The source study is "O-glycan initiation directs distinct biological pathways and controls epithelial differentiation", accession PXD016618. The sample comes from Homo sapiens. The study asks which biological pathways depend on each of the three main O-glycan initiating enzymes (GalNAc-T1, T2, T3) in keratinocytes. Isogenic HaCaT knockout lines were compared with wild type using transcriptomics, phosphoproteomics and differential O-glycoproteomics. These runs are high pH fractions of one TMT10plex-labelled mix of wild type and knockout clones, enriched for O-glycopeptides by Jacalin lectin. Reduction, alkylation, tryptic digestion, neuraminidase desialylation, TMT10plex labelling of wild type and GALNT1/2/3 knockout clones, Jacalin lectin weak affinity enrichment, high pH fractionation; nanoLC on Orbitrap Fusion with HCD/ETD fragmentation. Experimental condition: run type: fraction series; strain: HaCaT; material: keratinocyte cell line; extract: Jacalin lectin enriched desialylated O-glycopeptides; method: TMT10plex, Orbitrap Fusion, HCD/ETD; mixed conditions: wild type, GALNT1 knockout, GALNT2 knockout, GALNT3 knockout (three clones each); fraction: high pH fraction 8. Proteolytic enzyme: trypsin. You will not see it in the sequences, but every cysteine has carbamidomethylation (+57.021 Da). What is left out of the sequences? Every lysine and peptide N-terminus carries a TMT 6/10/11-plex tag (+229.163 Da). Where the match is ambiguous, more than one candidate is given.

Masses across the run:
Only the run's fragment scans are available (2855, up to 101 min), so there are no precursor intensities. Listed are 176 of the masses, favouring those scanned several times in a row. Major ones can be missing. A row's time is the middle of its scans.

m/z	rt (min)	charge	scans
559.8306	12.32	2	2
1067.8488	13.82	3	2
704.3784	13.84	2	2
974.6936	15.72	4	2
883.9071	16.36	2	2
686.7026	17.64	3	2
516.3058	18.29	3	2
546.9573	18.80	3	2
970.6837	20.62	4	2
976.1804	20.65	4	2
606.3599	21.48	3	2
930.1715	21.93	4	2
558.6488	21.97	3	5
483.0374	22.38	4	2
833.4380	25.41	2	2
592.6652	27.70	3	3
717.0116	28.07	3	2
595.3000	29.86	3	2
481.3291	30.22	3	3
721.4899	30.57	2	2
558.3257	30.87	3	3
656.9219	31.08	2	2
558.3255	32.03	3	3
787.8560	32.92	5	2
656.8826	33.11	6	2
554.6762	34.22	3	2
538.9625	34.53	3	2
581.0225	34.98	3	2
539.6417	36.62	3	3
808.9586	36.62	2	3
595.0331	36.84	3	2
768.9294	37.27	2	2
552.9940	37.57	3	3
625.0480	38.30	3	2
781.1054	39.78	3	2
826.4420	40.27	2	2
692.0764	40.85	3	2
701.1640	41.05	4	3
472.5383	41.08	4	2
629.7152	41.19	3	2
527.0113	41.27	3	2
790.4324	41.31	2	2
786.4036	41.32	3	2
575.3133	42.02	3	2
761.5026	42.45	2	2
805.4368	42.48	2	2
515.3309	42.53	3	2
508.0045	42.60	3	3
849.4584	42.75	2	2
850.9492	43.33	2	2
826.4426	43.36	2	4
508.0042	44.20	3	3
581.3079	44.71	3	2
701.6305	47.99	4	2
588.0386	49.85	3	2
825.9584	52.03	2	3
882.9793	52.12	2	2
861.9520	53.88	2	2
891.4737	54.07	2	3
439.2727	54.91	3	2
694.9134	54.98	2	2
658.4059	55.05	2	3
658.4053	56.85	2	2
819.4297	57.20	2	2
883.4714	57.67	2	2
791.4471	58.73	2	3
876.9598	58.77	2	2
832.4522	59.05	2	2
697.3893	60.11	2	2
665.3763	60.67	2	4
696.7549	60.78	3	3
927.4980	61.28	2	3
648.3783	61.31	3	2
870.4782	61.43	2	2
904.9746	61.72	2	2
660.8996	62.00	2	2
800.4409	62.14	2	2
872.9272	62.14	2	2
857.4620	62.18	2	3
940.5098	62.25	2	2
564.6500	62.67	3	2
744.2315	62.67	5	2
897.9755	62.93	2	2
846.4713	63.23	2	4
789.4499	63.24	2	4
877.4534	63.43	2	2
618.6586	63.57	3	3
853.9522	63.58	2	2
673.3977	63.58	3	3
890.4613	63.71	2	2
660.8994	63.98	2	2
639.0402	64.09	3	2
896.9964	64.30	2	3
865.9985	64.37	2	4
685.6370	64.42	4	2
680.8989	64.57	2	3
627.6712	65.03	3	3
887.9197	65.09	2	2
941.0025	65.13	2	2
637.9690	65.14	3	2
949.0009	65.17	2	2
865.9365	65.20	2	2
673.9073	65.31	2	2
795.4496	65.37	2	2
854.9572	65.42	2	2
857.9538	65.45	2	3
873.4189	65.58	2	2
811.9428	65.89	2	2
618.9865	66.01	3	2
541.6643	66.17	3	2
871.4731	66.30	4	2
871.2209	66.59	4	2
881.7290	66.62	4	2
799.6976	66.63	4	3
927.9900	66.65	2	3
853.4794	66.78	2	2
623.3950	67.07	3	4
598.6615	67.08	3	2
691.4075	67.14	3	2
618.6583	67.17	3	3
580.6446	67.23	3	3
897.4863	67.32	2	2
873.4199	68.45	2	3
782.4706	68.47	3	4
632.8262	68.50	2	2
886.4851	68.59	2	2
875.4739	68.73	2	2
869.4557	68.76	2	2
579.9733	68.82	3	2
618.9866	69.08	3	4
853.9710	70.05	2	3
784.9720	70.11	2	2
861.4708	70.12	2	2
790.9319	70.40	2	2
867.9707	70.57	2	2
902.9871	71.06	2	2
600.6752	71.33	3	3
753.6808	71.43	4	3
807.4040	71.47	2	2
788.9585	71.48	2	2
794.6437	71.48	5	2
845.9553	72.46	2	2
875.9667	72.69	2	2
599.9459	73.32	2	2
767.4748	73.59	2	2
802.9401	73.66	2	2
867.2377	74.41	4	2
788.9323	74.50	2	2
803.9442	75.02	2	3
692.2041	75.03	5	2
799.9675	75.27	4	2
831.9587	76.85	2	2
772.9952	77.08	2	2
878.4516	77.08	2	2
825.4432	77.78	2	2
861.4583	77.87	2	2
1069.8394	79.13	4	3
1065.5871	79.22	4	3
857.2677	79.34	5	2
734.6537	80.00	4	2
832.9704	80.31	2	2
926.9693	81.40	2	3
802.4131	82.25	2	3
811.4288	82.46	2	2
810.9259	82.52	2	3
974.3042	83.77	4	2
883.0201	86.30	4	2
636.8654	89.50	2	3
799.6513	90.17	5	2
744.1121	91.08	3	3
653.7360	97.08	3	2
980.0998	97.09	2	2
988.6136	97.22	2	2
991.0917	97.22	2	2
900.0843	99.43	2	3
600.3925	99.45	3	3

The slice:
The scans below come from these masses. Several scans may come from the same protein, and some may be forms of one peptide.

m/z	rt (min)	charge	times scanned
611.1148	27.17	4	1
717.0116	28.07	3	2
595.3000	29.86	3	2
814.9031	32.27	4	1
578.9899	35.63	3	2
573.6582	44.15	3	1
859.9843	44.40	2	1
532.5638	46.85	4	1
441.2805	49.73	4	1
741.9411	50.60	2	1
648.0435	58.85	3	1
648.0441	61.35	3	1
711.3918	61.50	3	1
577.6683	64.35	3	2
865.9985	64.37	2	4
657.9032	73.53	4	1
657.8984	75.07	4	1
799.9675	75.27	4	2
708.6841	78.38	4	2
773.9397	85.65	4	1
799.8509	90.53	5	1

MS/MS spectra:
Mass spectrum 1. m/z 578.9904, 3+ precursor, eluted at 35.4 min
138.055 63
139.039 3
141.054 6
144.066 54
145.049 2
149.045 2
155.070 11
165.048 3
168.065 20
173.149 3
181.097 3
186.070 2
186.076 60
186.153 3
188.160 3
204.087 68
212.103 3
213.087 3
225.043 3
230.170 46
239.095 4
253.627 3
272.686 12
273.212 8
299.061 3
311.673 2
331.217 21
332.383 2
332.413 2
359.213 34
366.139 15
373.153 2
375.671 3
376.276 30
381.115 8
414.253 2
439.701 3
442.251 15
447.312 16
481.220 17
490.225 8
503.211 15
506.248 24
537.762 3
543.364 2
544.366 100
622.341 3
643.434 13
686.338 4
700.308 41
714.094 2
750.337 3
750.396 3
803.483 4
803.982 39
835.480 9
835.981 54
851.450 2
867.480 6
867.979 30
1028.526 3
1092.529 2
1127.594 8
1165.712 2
Peptide call: EM(ox)PM(ox)QTLVPAK
Probability correct: 99%
Alternative assignments: none
Source protein: Prosaposin (PSAP, P07602)
Fragment assignments: 230.170 tag ion; 272.686 y3++; 331.217 a1; 359.213 b1; 373.153 int(PM(ox)Q); 376.276 y1; 442.251 b2-CH4SO; 447.312 y2; 506.248 b2; 544.366 y3; 643.434 y4; 686.338 b4-CH4SO; 750.337 b4; 867.979 precursor++; 1028.526 b7-CH4SO; 1092.529 b7; 1127.594 b8-CH4SO; 1165.712 y9-CH4SO

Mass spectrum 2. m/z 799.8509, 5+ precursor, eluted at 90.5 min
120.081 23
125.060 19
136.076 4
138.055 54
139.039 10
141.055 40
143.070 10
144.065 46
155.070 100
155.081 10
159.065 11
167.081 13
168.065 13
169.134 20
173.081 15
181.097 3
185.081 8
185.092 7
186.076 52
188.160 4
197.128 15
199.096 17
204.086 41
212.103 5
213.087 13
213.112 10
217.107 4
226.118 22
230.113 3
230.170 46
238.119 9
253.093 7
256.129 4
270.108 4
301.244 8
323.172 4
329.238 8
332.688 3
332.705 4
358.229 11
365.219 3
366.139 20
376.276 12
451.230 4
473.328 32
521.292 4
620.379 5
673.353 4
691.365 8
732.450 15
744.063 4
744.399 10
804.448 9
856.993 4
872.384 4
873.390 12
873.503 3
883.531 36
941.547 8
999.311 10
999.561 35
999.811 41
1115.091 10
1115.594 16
Peptide call: QYLTFKPQTFTYHDPVLRPGILGNFEPK as its M+1 isotope
Probability correct: 85%
Alternative assignments: none
Source protein: N-acetylgalactosaminyltransferase 7 (GALNT7, Q86SF2)
Fragment assignments: 120.081 immonium F; 136.076 immonium Y; 230.170 tag ion; 358.229 b1; 376.276 y1; 473.328 y2; 521.292 b2; 620.379 b6++; 856.993 b10++; 883.531 y14++; 999.311 precursor++++; 999.561 precursor++++ M+1; 999.811 precursor++++ M+2; 1115.091 b14++; 1115.594 b14++ M+1

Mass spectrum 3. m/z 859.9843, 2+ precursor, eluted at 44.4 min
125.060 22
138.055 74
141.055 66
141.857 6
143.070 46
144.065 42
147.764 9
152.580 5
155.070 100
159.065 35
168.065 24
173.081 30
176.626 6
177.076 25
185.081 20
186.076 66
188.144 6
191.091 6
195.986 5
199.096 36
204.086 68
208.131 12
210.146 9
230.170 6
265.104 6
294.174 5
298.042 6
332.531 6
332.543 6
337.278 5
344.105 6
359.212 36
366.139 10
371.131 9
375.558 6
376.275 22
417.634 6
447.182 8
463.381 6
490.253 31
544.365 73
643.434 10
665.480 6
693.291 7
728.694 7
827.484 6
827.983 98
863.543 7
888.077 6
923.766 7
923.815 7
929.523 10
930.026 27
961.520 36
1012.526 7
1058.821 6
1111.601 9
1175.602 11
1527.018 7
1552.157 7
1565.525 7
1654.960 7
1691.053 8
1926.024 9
Against scan 1, this peptide measures about 16.00 Da lighter. Shared peaks include scan 1's b1, y1, y3 and y4. Moved by the same mass: scan 1's b2 to 490.253.
Peptide call: EMPM(ox)QTLVPAK
Probability correct: 90%
Alternative assignments: none
Source protein: Prosaposin (PSAP, P07602)
Fragment assignments: 230.170 tag ion; 359.212 b1; 376.275 y1; 490.253 b2; 544.365 y3; 643.434 y4; 827.983 precursor-CH4SO++; 1012.526 b7-CH4SO; 1111.601 b8-CH4SO; 1175.602 b8

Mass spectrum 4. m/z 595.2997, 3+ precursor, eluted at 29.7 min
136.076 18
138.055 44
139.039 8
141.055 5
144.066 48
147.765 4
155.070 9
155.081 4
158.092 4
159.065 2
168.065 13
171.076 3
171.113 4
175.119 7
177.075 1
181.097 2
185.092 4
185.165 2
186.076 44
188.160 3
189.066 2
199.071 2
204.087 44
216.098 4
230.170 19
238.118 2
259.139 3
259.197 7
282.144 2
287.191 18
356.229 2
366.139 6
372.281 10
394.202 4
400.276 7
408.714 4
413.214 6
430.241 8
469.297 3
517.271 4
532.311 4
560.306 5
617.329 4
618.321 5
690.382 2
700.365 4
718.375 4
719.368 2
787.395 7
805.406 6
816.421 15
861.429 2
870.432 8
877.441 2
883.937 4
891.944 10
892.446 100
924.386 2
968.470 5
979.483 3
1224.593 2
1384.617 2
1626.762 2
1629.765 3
Peptide call: GICGTSYPTTSPGTR
Probability correct: 99%
Alternative assignments: none
Source protein: Desmoglein-3 (DSG3, P32926)
Fragment assignments: 136.076 immonium Y; 158.092 y1-NH3; 175.119 y1; 230.170 tag ion; 259.139 y5++; 259.197 a1; 287.191 b1; 372.281 a2; 400.276 b2; 408.714 y8++; 413.214 y4-NH3; 430.241 y4; 517.271 y5; 532.311 a3; 560.306 b3; 617.329 b4; 618.321 y6; 690.382 a5; 700.365 b5-H2O; 718.375 b5; 719.368 y7; 787.395 b6-H2O; 805.406 b6; 816.421 y8; 892.446 precursor++; 968.470 b7; 979.483 y9; 1224.593 y12; 1384.617 y13

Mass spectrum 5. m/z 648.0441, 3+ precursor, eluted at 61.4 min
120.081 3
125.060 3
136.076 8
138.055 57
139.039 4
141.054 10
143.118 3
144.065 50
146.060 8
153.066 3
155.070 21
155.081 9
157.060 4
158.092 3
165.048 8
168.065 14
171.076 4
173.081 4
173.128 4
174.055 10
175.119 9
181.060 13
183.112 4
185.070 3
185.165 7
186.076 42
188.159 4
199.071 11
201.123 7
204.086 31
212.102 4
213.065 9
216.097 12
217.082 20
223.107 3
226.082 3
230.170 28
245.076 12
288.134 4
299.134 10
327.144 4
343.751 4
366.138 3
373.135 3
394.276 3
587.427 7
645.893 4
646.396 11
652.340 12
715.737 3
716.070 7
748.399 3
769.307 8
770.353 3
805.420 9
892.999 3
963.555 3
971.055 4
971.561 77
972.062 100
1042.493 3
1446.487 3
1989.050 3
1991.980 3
Peptide call: KVTIAGFDLNSYR
Probability correct: 90%
Alternative assignments: none
Source protein: Protein-tyrosine sulfotransferase 1 (TPST1, O60507)
Fragment assignments: 120.081 immonium F; 136.076 immonium Y; 158.092 y1-NH3; 175.119 y1; 230.170 tag ion; 343.751 b2++; 394.276 b3++; 587.427 b1; 645.893 b8++; 652.340 y5; 971.561 precursor++; 972.062 precursor++ M+1; 1042.493 y9

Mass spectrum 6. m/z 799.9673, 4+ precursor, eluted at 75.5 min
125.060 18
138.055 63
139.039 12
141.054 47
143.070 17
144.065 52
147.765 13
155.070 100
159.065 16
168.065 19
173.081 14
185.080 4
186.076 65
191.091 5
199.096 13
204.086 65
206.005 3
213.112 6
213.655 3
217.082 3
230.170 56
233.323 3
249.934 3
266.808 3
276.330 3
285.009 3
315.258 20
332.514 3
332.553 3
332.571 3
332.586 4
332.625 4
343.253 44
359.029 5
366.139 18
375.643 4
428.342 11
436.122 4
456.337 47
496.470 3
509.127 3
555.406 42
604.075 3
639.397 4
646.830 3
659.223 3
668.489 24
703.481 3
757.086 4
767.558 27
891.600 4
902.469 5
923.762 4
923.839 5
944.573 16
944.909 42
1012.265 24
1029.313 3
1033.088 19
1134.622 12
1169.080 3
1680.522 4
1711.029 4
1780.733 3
Peptide call: unidentified

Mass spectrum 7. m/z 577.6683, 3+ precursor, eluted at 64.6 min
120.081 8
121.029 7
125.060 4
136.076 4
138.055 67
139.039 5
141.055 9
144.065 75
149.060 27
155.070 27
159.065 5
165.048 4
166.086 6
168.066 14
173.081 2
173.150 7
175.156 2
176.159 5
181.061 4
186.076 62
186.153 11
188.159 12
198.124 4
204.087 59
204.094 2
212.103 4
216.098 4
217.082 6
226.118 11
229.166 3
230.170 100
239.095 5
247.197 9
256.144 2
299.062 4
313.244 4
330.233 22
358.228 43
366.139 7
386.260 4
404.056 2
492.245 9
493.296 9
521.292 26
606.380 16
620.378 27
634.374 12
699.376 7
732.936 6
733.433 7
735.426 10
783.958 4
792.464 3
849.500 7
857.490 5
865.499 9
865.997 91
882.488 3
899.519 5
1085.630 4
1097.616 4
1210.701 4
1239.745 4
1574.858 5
Peptide call: QYLTFKPQTF
Probability correct: 99%
Alternative assignments: none
Source protein: N-acetylgalactosaminyltransferase 7 (GALNT7, Q86SF2)
Fragment assignments: 120.081 immonium F; 136.076 immonium Y; 166.086 y1; 230.170 tag ion; 330.233 a1; 358.228 b1; 492.245 y4; 493.296 a2; 521.292 b2; 606.380 a3; 620.378 b6++; 634.374 b3; 732.936 b8++; 733.433 b8++ M+1; 735.426 b4; 849.500 y5; 865.997 precursor++; 882.488 b5; 1097.616 y7; 1210.701 y8; 1239.745 b6

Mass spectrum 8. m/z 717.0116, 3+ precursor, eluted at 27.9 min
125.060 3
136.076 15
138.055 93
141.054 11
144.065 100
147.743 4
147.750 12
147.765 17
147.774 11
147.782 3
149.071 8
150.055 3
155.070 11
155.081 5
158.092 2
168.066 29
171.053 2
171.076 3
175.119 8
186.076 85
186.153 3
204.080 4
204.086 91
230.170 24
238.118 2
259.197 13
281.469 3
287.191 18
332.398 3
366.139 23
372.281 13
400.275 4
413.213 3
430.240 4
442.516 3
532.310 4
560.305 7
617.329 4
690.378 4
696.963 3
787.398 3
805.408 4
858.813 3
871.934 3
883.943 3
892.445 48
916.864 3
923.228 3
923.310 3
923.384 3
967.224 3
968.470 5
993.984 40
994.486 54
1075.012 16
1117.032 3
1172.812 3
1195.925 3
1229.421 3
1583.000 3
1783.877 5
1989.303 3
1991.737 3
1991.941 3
Peptide call: GICGTSYPTTSPGTR plus O-linked sugar of composition HexNAc1Hex1 (+365.132 Da), site not determined
Probability correct: 90%
Alternative assignments: none
Source protein: Desmoglein-3 (DSG3, P32926)
Fragment assignments: 136.076 immonium Y; 138.055 oxonium HexNAc fragment; 144.065 oxonium HexNAc fragment; 155.081 int(PG); 158.092 y1-NH3; 168.066 oxonium HexNAc-2H2O; 175.119 y1; 186.076 oxonium HexNAc-H2O; 204.086 oxonium HexNAc; 230.170 tag ion; 259.197 a1; 287.191 b1; 366.139 oxonium HexHexNAc; 372.281 a2; 400.275 b2; 413.213 y4-NH3; 430.240 y4; 532.310 a3; 560.305 b3; 617.329 b4; 787.398 b6-H2O; 805.408 b6; 892.445 Y0++; 968.470 b7; 993.984 Y1++; 994.486 Y1++ M+1; 1075.012 precursor++; 1783.877 Y0

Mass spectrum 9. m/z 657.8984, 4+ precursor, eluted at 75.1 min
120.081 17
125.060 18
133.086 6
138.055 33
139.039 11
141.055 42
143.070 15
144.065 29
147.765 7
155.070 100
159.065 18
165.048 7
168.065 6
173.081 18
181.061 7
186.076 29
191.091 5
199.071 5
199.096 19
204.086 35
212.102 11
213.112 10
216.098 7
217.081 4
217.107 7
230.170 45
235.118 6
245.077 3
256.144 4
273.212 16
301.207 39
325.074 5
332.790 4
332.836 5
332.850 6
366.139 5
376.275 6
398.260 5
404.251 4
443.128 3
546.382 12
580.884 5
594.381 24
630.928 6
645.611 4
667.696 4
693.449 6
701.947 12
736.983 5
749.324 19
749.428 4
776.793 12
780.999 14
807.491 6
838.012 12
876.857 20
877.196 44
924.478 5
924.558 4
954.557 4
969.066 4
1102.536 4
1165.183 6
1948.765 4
Peptide call: APPVVGGFN(deam)SNVGSKVLGLK
Probability correct: 55%
Alternative assignments: APPVVGGFNSN(deam)VGSKVLGLK, probability 20%
Same sequence; the site is what is uncertain.
Source protein: D-glucuronyl C5-epimerase (GLCE, O94923), if the peptide is right
Fragment assignments (best match): 120.081 immonium F; 230.170 tag ion; 273.212 a1; 301.207 b1; 376.275 y1; 398.260 b2; 546.382 y3; 594.381 b4; 693.449 b5; 736.983 y10++; 776.793 y19+++; 807.491 b7; 838.012 y12++; 876.857 precursor+++; 877.196 precursor+++ M+1; 954.557 b8

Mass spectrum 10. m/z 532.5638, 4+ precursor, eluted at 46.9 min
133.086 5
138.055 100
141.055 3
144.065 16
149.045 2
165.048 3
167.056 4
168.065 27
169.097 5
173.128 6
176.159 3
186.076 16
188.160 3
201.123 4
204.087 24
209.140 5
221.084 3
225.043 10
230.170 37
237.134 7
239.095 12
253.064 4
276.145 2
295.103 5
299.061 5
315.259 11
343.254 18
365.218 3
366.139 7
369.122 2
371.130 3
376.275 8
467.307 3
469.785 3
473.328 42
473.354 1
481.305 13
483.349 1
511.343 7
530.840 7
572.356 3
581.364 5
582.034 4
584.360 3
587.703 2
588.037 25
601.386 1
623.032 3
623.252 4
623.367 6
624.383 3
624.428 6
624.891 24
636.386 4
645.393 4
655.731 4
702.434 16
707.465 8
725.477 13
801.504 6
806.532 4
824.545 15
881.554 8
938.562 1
Peptide call: LPALTVHVTQPK, carrying O-linked sugar of composition HexNAc1Hex1 (+365.132 Da) at an undetermined site
Probability correct: 90%
Alternative assignments: none
Source protein: Prosaposin (PSAP, P07602)
Fragment assignments: 138.055 oxonium HexNAc fragment; 144.065 oxonium HexNAc fragment; 168.065 oxonium HexNAc-2H2O; 169.097 int(PA); 173.128 int(TV-CO); 186.076 oxonium HexNAc-H2O; 201.123 int(TV); 204.087 oxonium HexNAc; 209.140 int(VH-CO); 230.170 tag ion; 237.134 int(VH); 315.259 a1; 343.254 b1; 366.139 oxonium HexHexNAc; 376.275 y1; 469.785 y6++; 473.328 y2; 481.305 b7++; 483.349 a3; 511.343 b3; 530.840 b8++; 572.356 b9-H2O++; 581.364 b9++; 584.360 y3-NH3; 588.037 Y0+++; 601.386 y3; 624.428 b4; 636.386 b10-H2O++; 645.393 b10++; 655.731 Y1+++; 702.434 y4; 707.465 b5-H2O; 725.477 b5; 801.504 y5; 806.532 b6-H2O; 824.545 b6; 881.554 Y0++; 938.562 y6

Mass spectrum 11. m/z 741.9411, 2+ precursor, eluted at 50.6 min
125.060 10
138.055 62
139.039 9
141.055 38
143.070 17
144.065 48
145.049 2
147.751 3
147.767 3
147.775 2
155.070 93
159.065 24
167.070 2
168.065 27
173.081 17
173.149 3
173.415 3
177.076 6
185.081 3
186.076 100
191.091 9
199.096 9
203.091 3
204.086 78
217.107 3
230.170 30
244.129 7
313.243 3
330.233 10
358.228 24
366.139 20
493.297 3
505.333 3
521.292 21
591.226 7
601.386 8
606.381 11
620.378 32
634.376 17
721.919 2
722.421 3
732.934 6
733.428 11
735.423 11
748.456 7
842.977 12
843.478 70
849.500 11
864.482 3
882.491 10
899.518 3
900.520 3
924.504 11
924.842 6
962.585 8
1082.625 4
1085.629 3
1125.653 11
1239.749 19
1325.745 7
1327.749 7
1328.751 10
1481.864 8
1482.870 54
Against scan 7, the neutral mass is about 248.12 Da lighter. Shared peaks include scan 7's b1, b2, b3, b4, b5, b6 and b6++. Shifted by that mass: scan 7's y4 to 244.129 (y2 here), y5 to 601.386 (y3 here), y7 to 849.500 (y5 here), y8 to 962.585 (y6 here).
Peptide call: QYLTFKPQ
Probability correct: 99%
Alternative assignments: none
Source protein: N-acetylgalactosaminyltransferase 7 (GALNT7, Q86SF2)
Fragment assignments: 230.170 tag ion; 244.129 y2; 330.233 a1; 358.228 b1; 493.297 a2; 521.292 b2; 601.386 y3; 606.381 a3; 620.378 b6++; 634.376 b3; 732.934 precursor-H2O++; 733.428 precursor-NH3++; 735.423 b4; 748.456 y4; 849.500 y5; 864.482 b5-H2O; 882.491 b5; 962.585 y6; 1125.653 y7; 1239.749 b6; 1482.870 precursor

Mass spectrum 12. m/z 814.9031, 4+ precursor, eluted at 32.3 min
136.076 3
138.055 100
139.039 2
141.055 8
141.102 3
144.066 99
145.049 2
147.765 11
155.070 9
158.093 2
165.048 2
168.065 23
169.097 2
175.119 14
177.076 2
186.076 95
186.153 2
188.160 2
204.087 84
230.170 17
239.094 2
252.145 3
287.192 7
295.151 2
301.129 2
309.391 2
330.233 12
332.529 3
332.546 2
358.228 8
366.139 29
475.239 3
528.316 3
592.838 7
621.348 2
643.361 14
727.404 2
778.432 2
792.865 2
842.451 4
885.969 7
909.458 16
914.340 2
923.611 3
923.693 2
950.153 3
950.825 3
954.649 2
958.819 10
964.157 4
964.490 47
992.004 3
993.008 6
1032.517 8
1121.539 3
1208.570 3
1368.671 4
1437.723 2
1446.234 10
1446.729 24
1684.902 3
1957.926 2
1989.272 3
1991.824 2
Peptide call: GAPNKEETPATESPDTGLYYHR + O-linked sugar of composition HexNAc1Hex1 (+365.132 Da) (site open)
Probability correct: 90%
Alternative assignments: none
Source protein: Nucleobindin-1 (NUCB1, Q02818)
Fragment assignments: 136.076 immonium Y; 138.055 oxonium HexNAc fragment; 141.102 int(AP-CO); 144.066 oxonium HexNAc fragment; 158.093 y1-NH3; 168.065 oxonium HexNAc-2H2O; 169.097 int(AP); 175.119 y1; 186.076 oxonium HexNAc-H2O; 204.087 oxonium HexNAc; 230.170 tag ion; 287.192 b1; 295.151 y2-NH3; 301.129 int(YH); 330.233 a2; 358.228 b2; 366.139 oxonium HexHexNAc; 475.239 y3; 528.316 b6++; 592.838 b7++; 643.361 b8++; 727.404 b10++; 842.451 b12++; 885.969 b13++; 909.458 y7; 964.490 Y0+++; 992.004 b15++; 1121.539 y9; 1208.570 y10; 1446.234 Y0++; 1446.729 Y0++ M+1

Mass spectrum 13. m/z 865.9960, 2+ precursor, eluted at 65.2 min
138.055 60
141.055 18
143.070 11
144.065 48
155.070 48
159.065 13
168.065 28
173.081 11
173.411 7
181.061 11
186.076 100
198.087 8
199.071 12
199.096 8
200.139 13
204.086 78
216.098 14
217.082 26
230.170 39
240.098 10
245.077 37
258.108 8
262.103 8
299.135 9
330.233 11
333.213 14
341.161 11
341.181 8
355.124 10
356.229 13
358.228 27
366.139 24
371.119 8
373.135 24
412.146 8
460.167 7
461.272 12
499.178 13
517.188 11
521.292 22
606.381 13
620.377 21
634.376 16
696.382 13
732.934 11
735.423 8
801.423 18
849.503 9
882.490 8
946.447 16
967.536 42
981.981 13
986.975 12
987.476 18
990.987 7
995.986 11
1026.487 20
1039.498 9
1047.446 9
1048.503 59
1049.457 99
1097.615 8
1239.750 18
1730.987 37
The same neutral mass as scan 7, at another charge. Recurring here: scan 7's b3, b4, b5, b6, b6++, b8++, y5 and y7.
Peptide call: QYLTFKPQTF
Probability correct: 80%
Alternative assignments: none
Source protein: N-acetylgalactosaminyltransferase 7 (GALNT7, Q86SF2), if the peptide is right
Fragment assignments: 230.170 tag ion; 330.233 a1; 358.228 b1; 521.292 b2; 606.381 a3; 620.377 b6++; 634.376 b3; 732.934 b8++; 735.423 b4; 849.503 y5; 882.490 b5; 1097.615 y7; 1239.750 b6; 1730.987 precursor

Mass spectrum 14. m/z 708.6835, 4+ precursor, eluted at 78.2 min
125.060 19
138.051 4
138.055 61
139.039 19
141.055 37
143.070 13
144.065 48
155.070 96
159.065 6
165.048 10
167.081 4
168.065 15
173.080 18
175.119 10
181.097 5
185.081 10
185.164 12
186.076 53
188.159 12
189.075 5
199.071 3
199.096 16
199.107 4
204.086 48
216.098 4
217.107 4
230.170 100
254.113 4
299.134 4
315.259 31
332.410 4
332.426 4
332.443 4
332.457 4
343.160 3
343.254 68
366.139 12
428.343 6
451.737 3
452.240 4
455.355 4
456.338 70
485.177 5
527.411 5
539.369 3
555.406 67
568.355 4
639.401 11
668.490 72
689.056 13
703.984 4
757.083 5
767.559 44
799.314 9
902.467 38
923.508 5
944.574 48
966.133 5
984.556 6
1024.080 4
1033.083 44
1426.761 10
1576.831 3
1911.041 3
Peptide call: LIVLVPPSKPTVNIPSSATIGNR
Probability correct: 90%
Alternative assignments: none
Source protein: Junctional adhesion molecule A (F11R, Q9Y624)
Fragment assignments: 175.119 y1; 230.170 tag ion; 315.259 a1; 343.160 int(PSSA); 343.254 b1; 428.343 a2; 451.737 y9++; 456.338 b2; 527.411 a3; 555.406 b3; 639.401 int(PPSK); 668.490 b4; 689.056 y18+++; 767.559 b5; 902.467 y9; 944.574 precursor+++; 984.556 y17++; 1024.080 y18-H2O++; 1033.083 y18++; 1426.761 y14

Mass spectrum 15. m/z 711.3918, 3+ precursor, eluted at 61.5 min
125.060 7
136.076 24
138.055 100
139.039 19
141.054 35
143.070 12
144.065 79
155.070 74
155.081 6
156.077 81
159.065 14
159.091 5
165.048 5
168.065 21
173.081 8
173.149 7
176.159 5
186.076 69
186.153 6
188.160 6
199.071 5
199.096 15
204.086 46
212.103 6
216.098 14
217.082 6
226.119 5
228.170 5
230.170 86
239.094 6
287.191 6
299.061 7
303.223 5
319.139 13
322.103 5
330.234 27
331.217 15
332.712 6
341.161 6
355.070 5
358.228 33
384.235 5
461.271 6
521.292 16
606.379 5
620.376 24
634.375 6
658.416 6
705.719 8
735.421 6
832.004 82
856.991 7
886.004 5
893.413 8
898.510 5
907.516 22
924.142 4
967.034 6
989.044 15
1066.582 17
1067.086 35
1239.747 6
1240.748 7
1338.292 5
Compared with scan 7, this peptide measures about 401.17 Da heavier. Recurring here: scan 7's b1, b2, b3, b4, b6 and b6++. Shifted by that mass: that scan's y4 to 893.413 (y7 here).
Peptide call: QYLTFKPQTFTYH
Probability correct: 99%
Alternative assignments: none
Source protein: N-acetylgalactosaminyltransferase 7 (GALNT7, Q86SF2)
Fragment assignments: 136.076 immonium Y; 156.077 y1; 230.170 tag ion; 319.139 y2; 330.234 a1; 358.228 b1; 521.292 b2; 606.379 a3; 620.376 b6++; 634.375 b3; 705.719 precursor-NH3+++; 735.421 b4; 856.991 b10++; 893.413 y7; 898.510 b11-H2O++; 907.516 b11++; 989.044 b12++; 1066.582 precursor++; 1067.086 precursor++ M+1; 1239.747 b6; 1240.748 b6 M+1

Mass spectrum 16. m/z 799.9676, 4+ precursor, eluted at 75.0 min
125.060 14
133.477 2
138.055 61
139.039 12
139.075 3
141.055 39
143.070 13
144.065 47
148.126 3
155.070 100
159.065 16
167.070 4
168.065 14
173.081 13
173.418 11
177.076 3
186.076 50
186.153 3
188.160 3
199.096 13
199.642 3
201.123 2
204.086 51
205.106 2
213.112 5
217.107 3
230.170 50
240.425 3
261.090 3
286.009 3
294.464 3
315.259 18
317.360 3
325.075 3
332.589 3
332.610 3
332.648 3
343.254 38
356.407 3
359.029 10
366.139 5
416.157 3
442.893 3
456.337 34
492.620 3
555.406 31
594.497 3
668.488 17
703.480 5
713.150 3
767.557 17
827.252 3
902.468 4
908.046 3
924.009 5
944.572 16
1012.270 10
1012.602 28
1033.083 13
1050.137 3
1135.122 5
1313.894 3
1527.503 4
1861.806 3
Peptide call: none found

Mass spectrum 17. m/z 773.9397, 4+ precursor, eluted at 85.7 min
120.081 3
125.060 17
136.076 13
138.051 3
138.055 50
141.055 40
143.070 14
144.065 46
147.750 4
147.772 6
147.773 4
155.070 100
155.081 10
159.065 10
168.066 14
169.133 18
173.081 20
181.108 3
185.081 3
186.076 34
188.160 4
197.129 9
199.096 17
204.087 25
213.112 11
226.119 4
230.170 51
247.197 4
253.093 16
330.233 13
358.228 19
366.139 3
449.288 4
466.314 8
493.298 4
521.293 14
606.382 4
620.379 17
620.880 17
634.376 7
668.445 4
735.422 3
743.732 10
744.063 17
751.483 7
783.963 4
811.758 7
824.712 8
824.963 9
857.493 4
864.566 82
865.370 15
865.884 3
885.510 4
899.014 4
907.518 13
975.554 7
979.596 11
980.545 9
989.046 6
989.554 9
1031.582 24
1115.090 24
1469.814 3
Relative to scan 15, this peptide measures about 960.58 Da heavier. The peaks in common include that scan's b1, b2, b3, b4, b6++, b11++ and b12++.
Peptide call: QYLTFKPQTFTYHDPVLRPGIL
Probability correct: 90%
Alternative assignments: none
Source protein: N-acetylgalactosaminyltransferase 7 (GALNT7, Q86SF2)
Fragment assignments: 120.081 immonium F; 136.076 immonium Y; 230.170 tag ion; 330.233 a1; 358.228 b1; 466.314 int(PVLR); 493.298 a2; 521.293 b2; 606.382 a3; 620.379 b6++; 620.880 b6++ M+1; 634.376 b3; 668.445 y6; 735.422 b4; 743.732 b14+++; 744.063 b14+++ M+1; 864.566 y8; 907.518 b11++; 979.596 y9; 989.046 b12++; 989.554 b12++ M+1; 1031.582 precursor+++; 1115.090 b14++

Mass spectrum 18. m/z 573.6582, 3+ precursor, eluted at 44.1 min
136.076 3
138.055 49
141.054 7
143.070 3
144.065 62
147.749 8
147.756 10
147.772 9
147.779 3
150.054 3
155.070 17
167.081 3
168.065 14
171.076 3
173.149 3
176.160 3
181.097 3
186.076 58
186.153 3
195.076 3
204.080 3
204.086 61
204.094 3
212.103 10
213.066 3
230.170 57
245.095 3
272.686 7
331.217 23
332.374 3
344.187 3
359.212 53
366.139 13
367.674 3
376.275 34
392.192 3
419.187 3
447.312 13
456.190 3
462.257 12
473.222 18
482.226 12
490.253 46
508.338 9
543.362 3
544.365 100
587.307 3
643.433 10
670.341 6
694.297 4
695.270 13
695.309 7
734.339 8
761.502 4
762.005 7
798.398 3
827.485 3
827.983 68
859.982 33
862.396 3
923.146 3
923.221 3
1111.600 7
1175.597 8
Same neutral mass as scan 3, at another charge and at about the same time. Shared peaks include that scan's b1, b2, b8, y1, y3 and y4.
Peptide call: EMPM(ox)QTLVPAK
Probability correct: 99%
Alternative assignments: none
Source protein: Prosaposin (PSAP, P07602)
Fragment assignments: 230.170 tag ion; 272.686 y3++; 331.217 a1; 359.212 b1; 376.275 y1; 447.312 y2; 462.257 a2; 490.253 b2; 544.365 y3; 587.307 b3; 643.433 y4; 670.341 b4-CH4SO; 734.339 b4; 798.398 b5-CH4SO; 859.982 precursor++; 862.396 b5; 1111.600 b8-CH4SO; 1175.597 b8

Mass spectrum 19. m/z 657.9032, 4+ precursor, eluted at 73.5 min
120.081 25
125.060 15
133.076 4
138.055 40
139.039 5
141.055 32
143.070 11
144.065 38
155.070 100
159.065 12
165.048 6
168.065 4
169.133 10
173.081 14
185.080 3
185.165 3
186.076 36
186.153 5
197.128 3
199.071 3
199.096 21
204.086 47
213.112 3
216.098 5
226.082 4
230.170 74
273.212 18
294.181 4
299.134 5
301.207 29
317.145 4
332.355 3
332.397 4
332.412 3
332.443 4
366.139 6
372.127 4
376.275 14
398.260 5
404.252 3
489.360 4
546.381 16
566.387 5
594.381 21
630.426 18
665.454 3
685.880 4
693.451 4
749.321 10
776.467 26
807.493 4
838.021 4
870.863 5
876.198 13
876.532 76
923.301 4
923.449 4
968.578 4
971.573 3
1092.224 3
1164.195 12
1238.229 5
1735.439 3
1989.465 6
Peptide call: APPVVGGFNSNVGSKVLGLK as its M+1 isotope
Probability correct: 90%
Alternative assignments: none
Source protein: D-glucuronyl C5-epimerase (GLCE, O94923)
Fragment assignments: 120.081 immonium F; 230.170 tag ion; 273.212 a1; 294.181 int(PPV); 301.207 b1; 376.275 y1; 398.260 b2; 489.360 y2; 546.381 y3; 566.387 a4; 594.381 b4; 630.426 y8++; 665.454 a5; 693.451 b5; 776.467 y19+++; 807.493 b7; 876.532 precursor+++; 1164.195 y19++

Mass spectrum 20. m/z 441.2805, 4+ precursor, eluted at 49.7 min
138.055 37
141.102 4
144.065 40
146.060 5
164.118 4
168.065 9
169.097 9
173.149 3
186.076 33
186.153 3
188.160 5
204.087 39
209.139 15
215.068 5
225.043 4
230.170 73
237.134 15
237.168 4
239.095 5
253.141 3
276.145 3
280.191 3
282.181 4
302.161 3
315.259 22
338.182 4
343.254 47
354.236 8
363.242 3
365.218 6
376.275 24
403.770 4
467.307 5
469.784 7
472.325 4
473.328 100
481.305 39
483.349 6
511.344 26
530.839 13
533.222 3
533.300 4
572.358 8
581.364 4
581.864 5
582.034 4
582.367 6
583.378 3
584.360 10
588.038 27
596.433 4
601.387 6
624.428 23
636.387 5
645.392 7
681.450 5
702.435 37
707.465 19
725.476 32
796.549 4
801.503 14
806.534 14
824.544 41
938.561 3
Peptide call: LPALTVHVTQPK
Probability correct: 99%
Alternative assignments: none
Source protein: Prosaposin (PSAP, P07602)
Fragment assignments: 141.102 int(PA-CO); 169.097 int(PA); 209.139 int(VH-CO); 230.170 tag ion; 237.134 int(VH); 237.168 y2++; 282.181 int(PAL); 315.259 a1; 338.182 int(TVH); 343.254 b1; 376.275 y1; 469.784 y6++; 473.328 y2; 481.305 b7++; 483.349 a3; 511.344 b3; 530.839 b8++; 572.358 b9-H2O++; 581.364 b9++; 581.864 b9++ M+1; 582.367 b9++ M+2; 583.378 y3-H2O; 584.360 y3-NH3; 588.038 precursor+++; 596.433 a4; 601.387 y3; 624.428 b4; 636.387 b10-H2O++; 645.392 b10++; 702.435 y4; 707.465 b5-H2O; 725.476 b5; 796.549 a6; 801.503 y5; 806.534 b6-H2O; 824.544 b6; 938.561 y6

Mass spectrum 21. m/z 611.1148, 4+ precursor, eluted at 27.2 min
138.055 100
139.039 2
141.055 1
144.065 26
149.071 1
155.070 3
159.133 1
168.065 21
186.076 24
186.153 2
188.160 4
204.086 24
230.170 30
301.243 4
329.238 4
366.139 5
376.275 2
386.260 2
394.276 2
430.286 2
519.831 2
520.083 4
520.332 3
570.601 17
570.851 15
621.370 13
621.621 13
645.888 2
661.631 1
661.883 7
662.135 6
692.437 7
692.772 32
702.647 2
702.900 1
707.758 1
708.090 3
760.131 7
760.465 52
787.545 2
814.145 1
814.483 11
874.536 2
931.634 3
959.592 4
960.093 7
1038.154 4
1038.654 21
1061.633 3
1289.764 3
Peptide call: VTKPCTPKTK and O-linked sugar of composition HexNAc1Hex1 (+365.132 Da), position not fixed by the fragments
Probability correct: 90%
Alternative assignments: none
Source protein: Midkine (MDK, P21741)
Fragment assignments: 138.055 oxonium HexNAc fragment; 144.065 oxonium HexNAc fragment; 168.065 oxonium HexNAc-2H2O; 186.076 oxonium HexNAc-H2O; 204.086 oxonium HexNAc; 230.170 tag ion; 301.243 a1; 329.238 b1; 366.139 oxonium HexHexNAc; 376.275 y1; 394.276 b3++; 430.286 b2; 519.831 Y0++++; 520.083 Y0++++ M+1; 520.332 Y0++++ M+2; 570.601 Y1++++; 570.851 Y1++++ M+1; 692.772 Y0+++; 760.465 Y1+++; 787.545 b3; 814.483 precursor+++; 874.536 y9++; 931.634 y4; 1038.654 Y0++; 1289.764 y7

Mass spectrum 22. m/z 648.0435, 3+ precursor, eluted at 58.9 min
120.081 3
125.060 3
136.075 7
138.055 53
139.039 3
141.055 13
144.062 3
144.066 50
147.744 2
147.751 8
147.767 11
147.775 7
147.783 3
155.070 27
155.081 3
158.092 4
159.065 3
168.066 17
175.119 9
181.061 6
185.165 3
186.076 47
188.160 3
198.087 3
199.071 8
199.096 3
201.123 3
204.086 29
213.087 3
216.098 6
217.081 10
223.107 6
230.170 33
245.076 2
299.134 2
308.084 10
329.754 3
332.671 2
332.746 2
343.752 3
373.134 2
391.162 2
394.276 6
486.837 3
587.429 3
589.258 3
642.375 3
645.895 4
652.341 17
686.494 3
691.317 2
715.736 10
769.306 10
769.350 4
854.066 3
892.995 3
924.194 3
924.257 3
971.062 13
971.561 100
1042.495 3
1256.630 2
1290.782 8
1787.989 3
Same precursor as scan 5, but 2 min earlier. Shared peaks include scan 5's b1, b2++, b3++, b8++, y1, y5 and y9.
Peptide call: KVTIAGFDLNSYR
Probability correct: 90%
Alternative assignments: none
Source protein: Protein-tyrosine sulfotransferase 1 (TPST1, O60507)
Fragment assignments: 120.081 immonium F; 136.075 immonium Y; 158.092 y1-NH3; 175.119 y1; 230.170 tag ion; 343.752 b2++; 394.276 b3++; 587.429 b1; 645.895 b8++; 652.341 y5; 686.494 b2; 971.561 precursor++; 1042.495 y9; 1256.630 y11; 1290.782 b8

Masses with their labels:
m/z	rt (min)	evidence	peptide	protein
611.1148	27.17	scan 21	VTKPCTPKTK plus O-linked sugar of composition HexNAc1Hex1 (+365.132 Da), site not determined	MDK
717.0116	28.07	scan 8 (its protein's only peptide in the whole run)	GICGTSYPTTSPGTR and O-linked sugar of composition HexNAc1Hex1 (+365.132 Da), position not fixed by the fragments	DSG3 (rests on one peptide)
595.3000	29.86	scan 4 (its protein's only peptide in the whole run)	GICGTSYPTTSPGTR	DSG3 (rests on one peptide)
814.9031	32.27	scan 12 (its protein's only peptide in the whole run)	GAPNKEETPATESPDTGLYYHR with O-linked sugar of composition HexNAc1Hex1 (+365.132 Da); the site is not settled	NUCB1 (rests on one peptide)
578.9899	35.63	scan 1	EM(ox)PM(ox)QTLVPAK	PSAP
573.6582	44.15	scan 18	EMPM(ox)QTLVPAK	PSAP
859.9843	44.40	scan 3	EMPM(ox)QTLVPAK	PSAP
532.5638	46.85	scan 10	LPALTVHVTQPK, carrying O-linked sugar of composition HexNAc1Hex1 (+365.132 Da) at an undetermined site	PSAP
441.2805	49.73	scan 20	LPALTVHVTQPK	PSAP
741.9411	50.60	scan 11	QYLTFKPQ	GALNT7
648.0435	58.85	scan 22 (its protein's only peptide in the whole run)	KVTIAGFDLNSYR	TPST1 (rests on one peptide)
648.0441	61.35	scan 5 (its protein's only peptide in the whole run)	KVTIAGFDLNSYR	TPST1 (rests on one peptide)
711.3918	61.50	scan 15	QYLTFKPQTFTYH	GALNT7
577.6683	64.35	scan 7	QYLTFKPQTF	GALNT7
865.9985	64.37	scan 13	QYLTFKPQTF (uncertain)	GALNT7, if the peptide is right
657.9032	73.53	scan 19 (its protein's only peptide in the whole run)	APPVVGGFNSNVGSKVLGLK as its M+1 isotope	GLCE (rests on one peptide)
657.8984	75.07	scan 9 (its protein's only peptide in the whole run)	APPVVGGFN(deam)SNVGSKVLGLK (uncertain)	GLCE, if the peptide is right (rests on one peptide)
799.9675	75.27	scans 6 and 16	not assigned	-
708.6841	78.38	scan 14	LIVLVPPSKPTVNIPSSATIGNR	F11R
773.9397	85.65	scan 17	QYLTFKPQTFTYHDPVLRPGIL	GALNT7
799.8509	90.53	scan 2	QYLTFKPQTFTYHDPVLRPGILGNFEPK as its M+1 isotope	GALNT7

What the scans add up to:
- Scans 1, 3, 10, 18 and 20: 2 peptides of Prosaposin (PSAP, P07602). These scans cover residues 276-286 and 393-404 of its 524 residues.
- Scans 2, 7, 11, 15 and 17: 5 peptides of N-acetylgalactosaminyltransferase 7 (GALNT7, Q86SF2). These scans cover residues 111-138 of its 657 residues. Scan 13 may belong here too.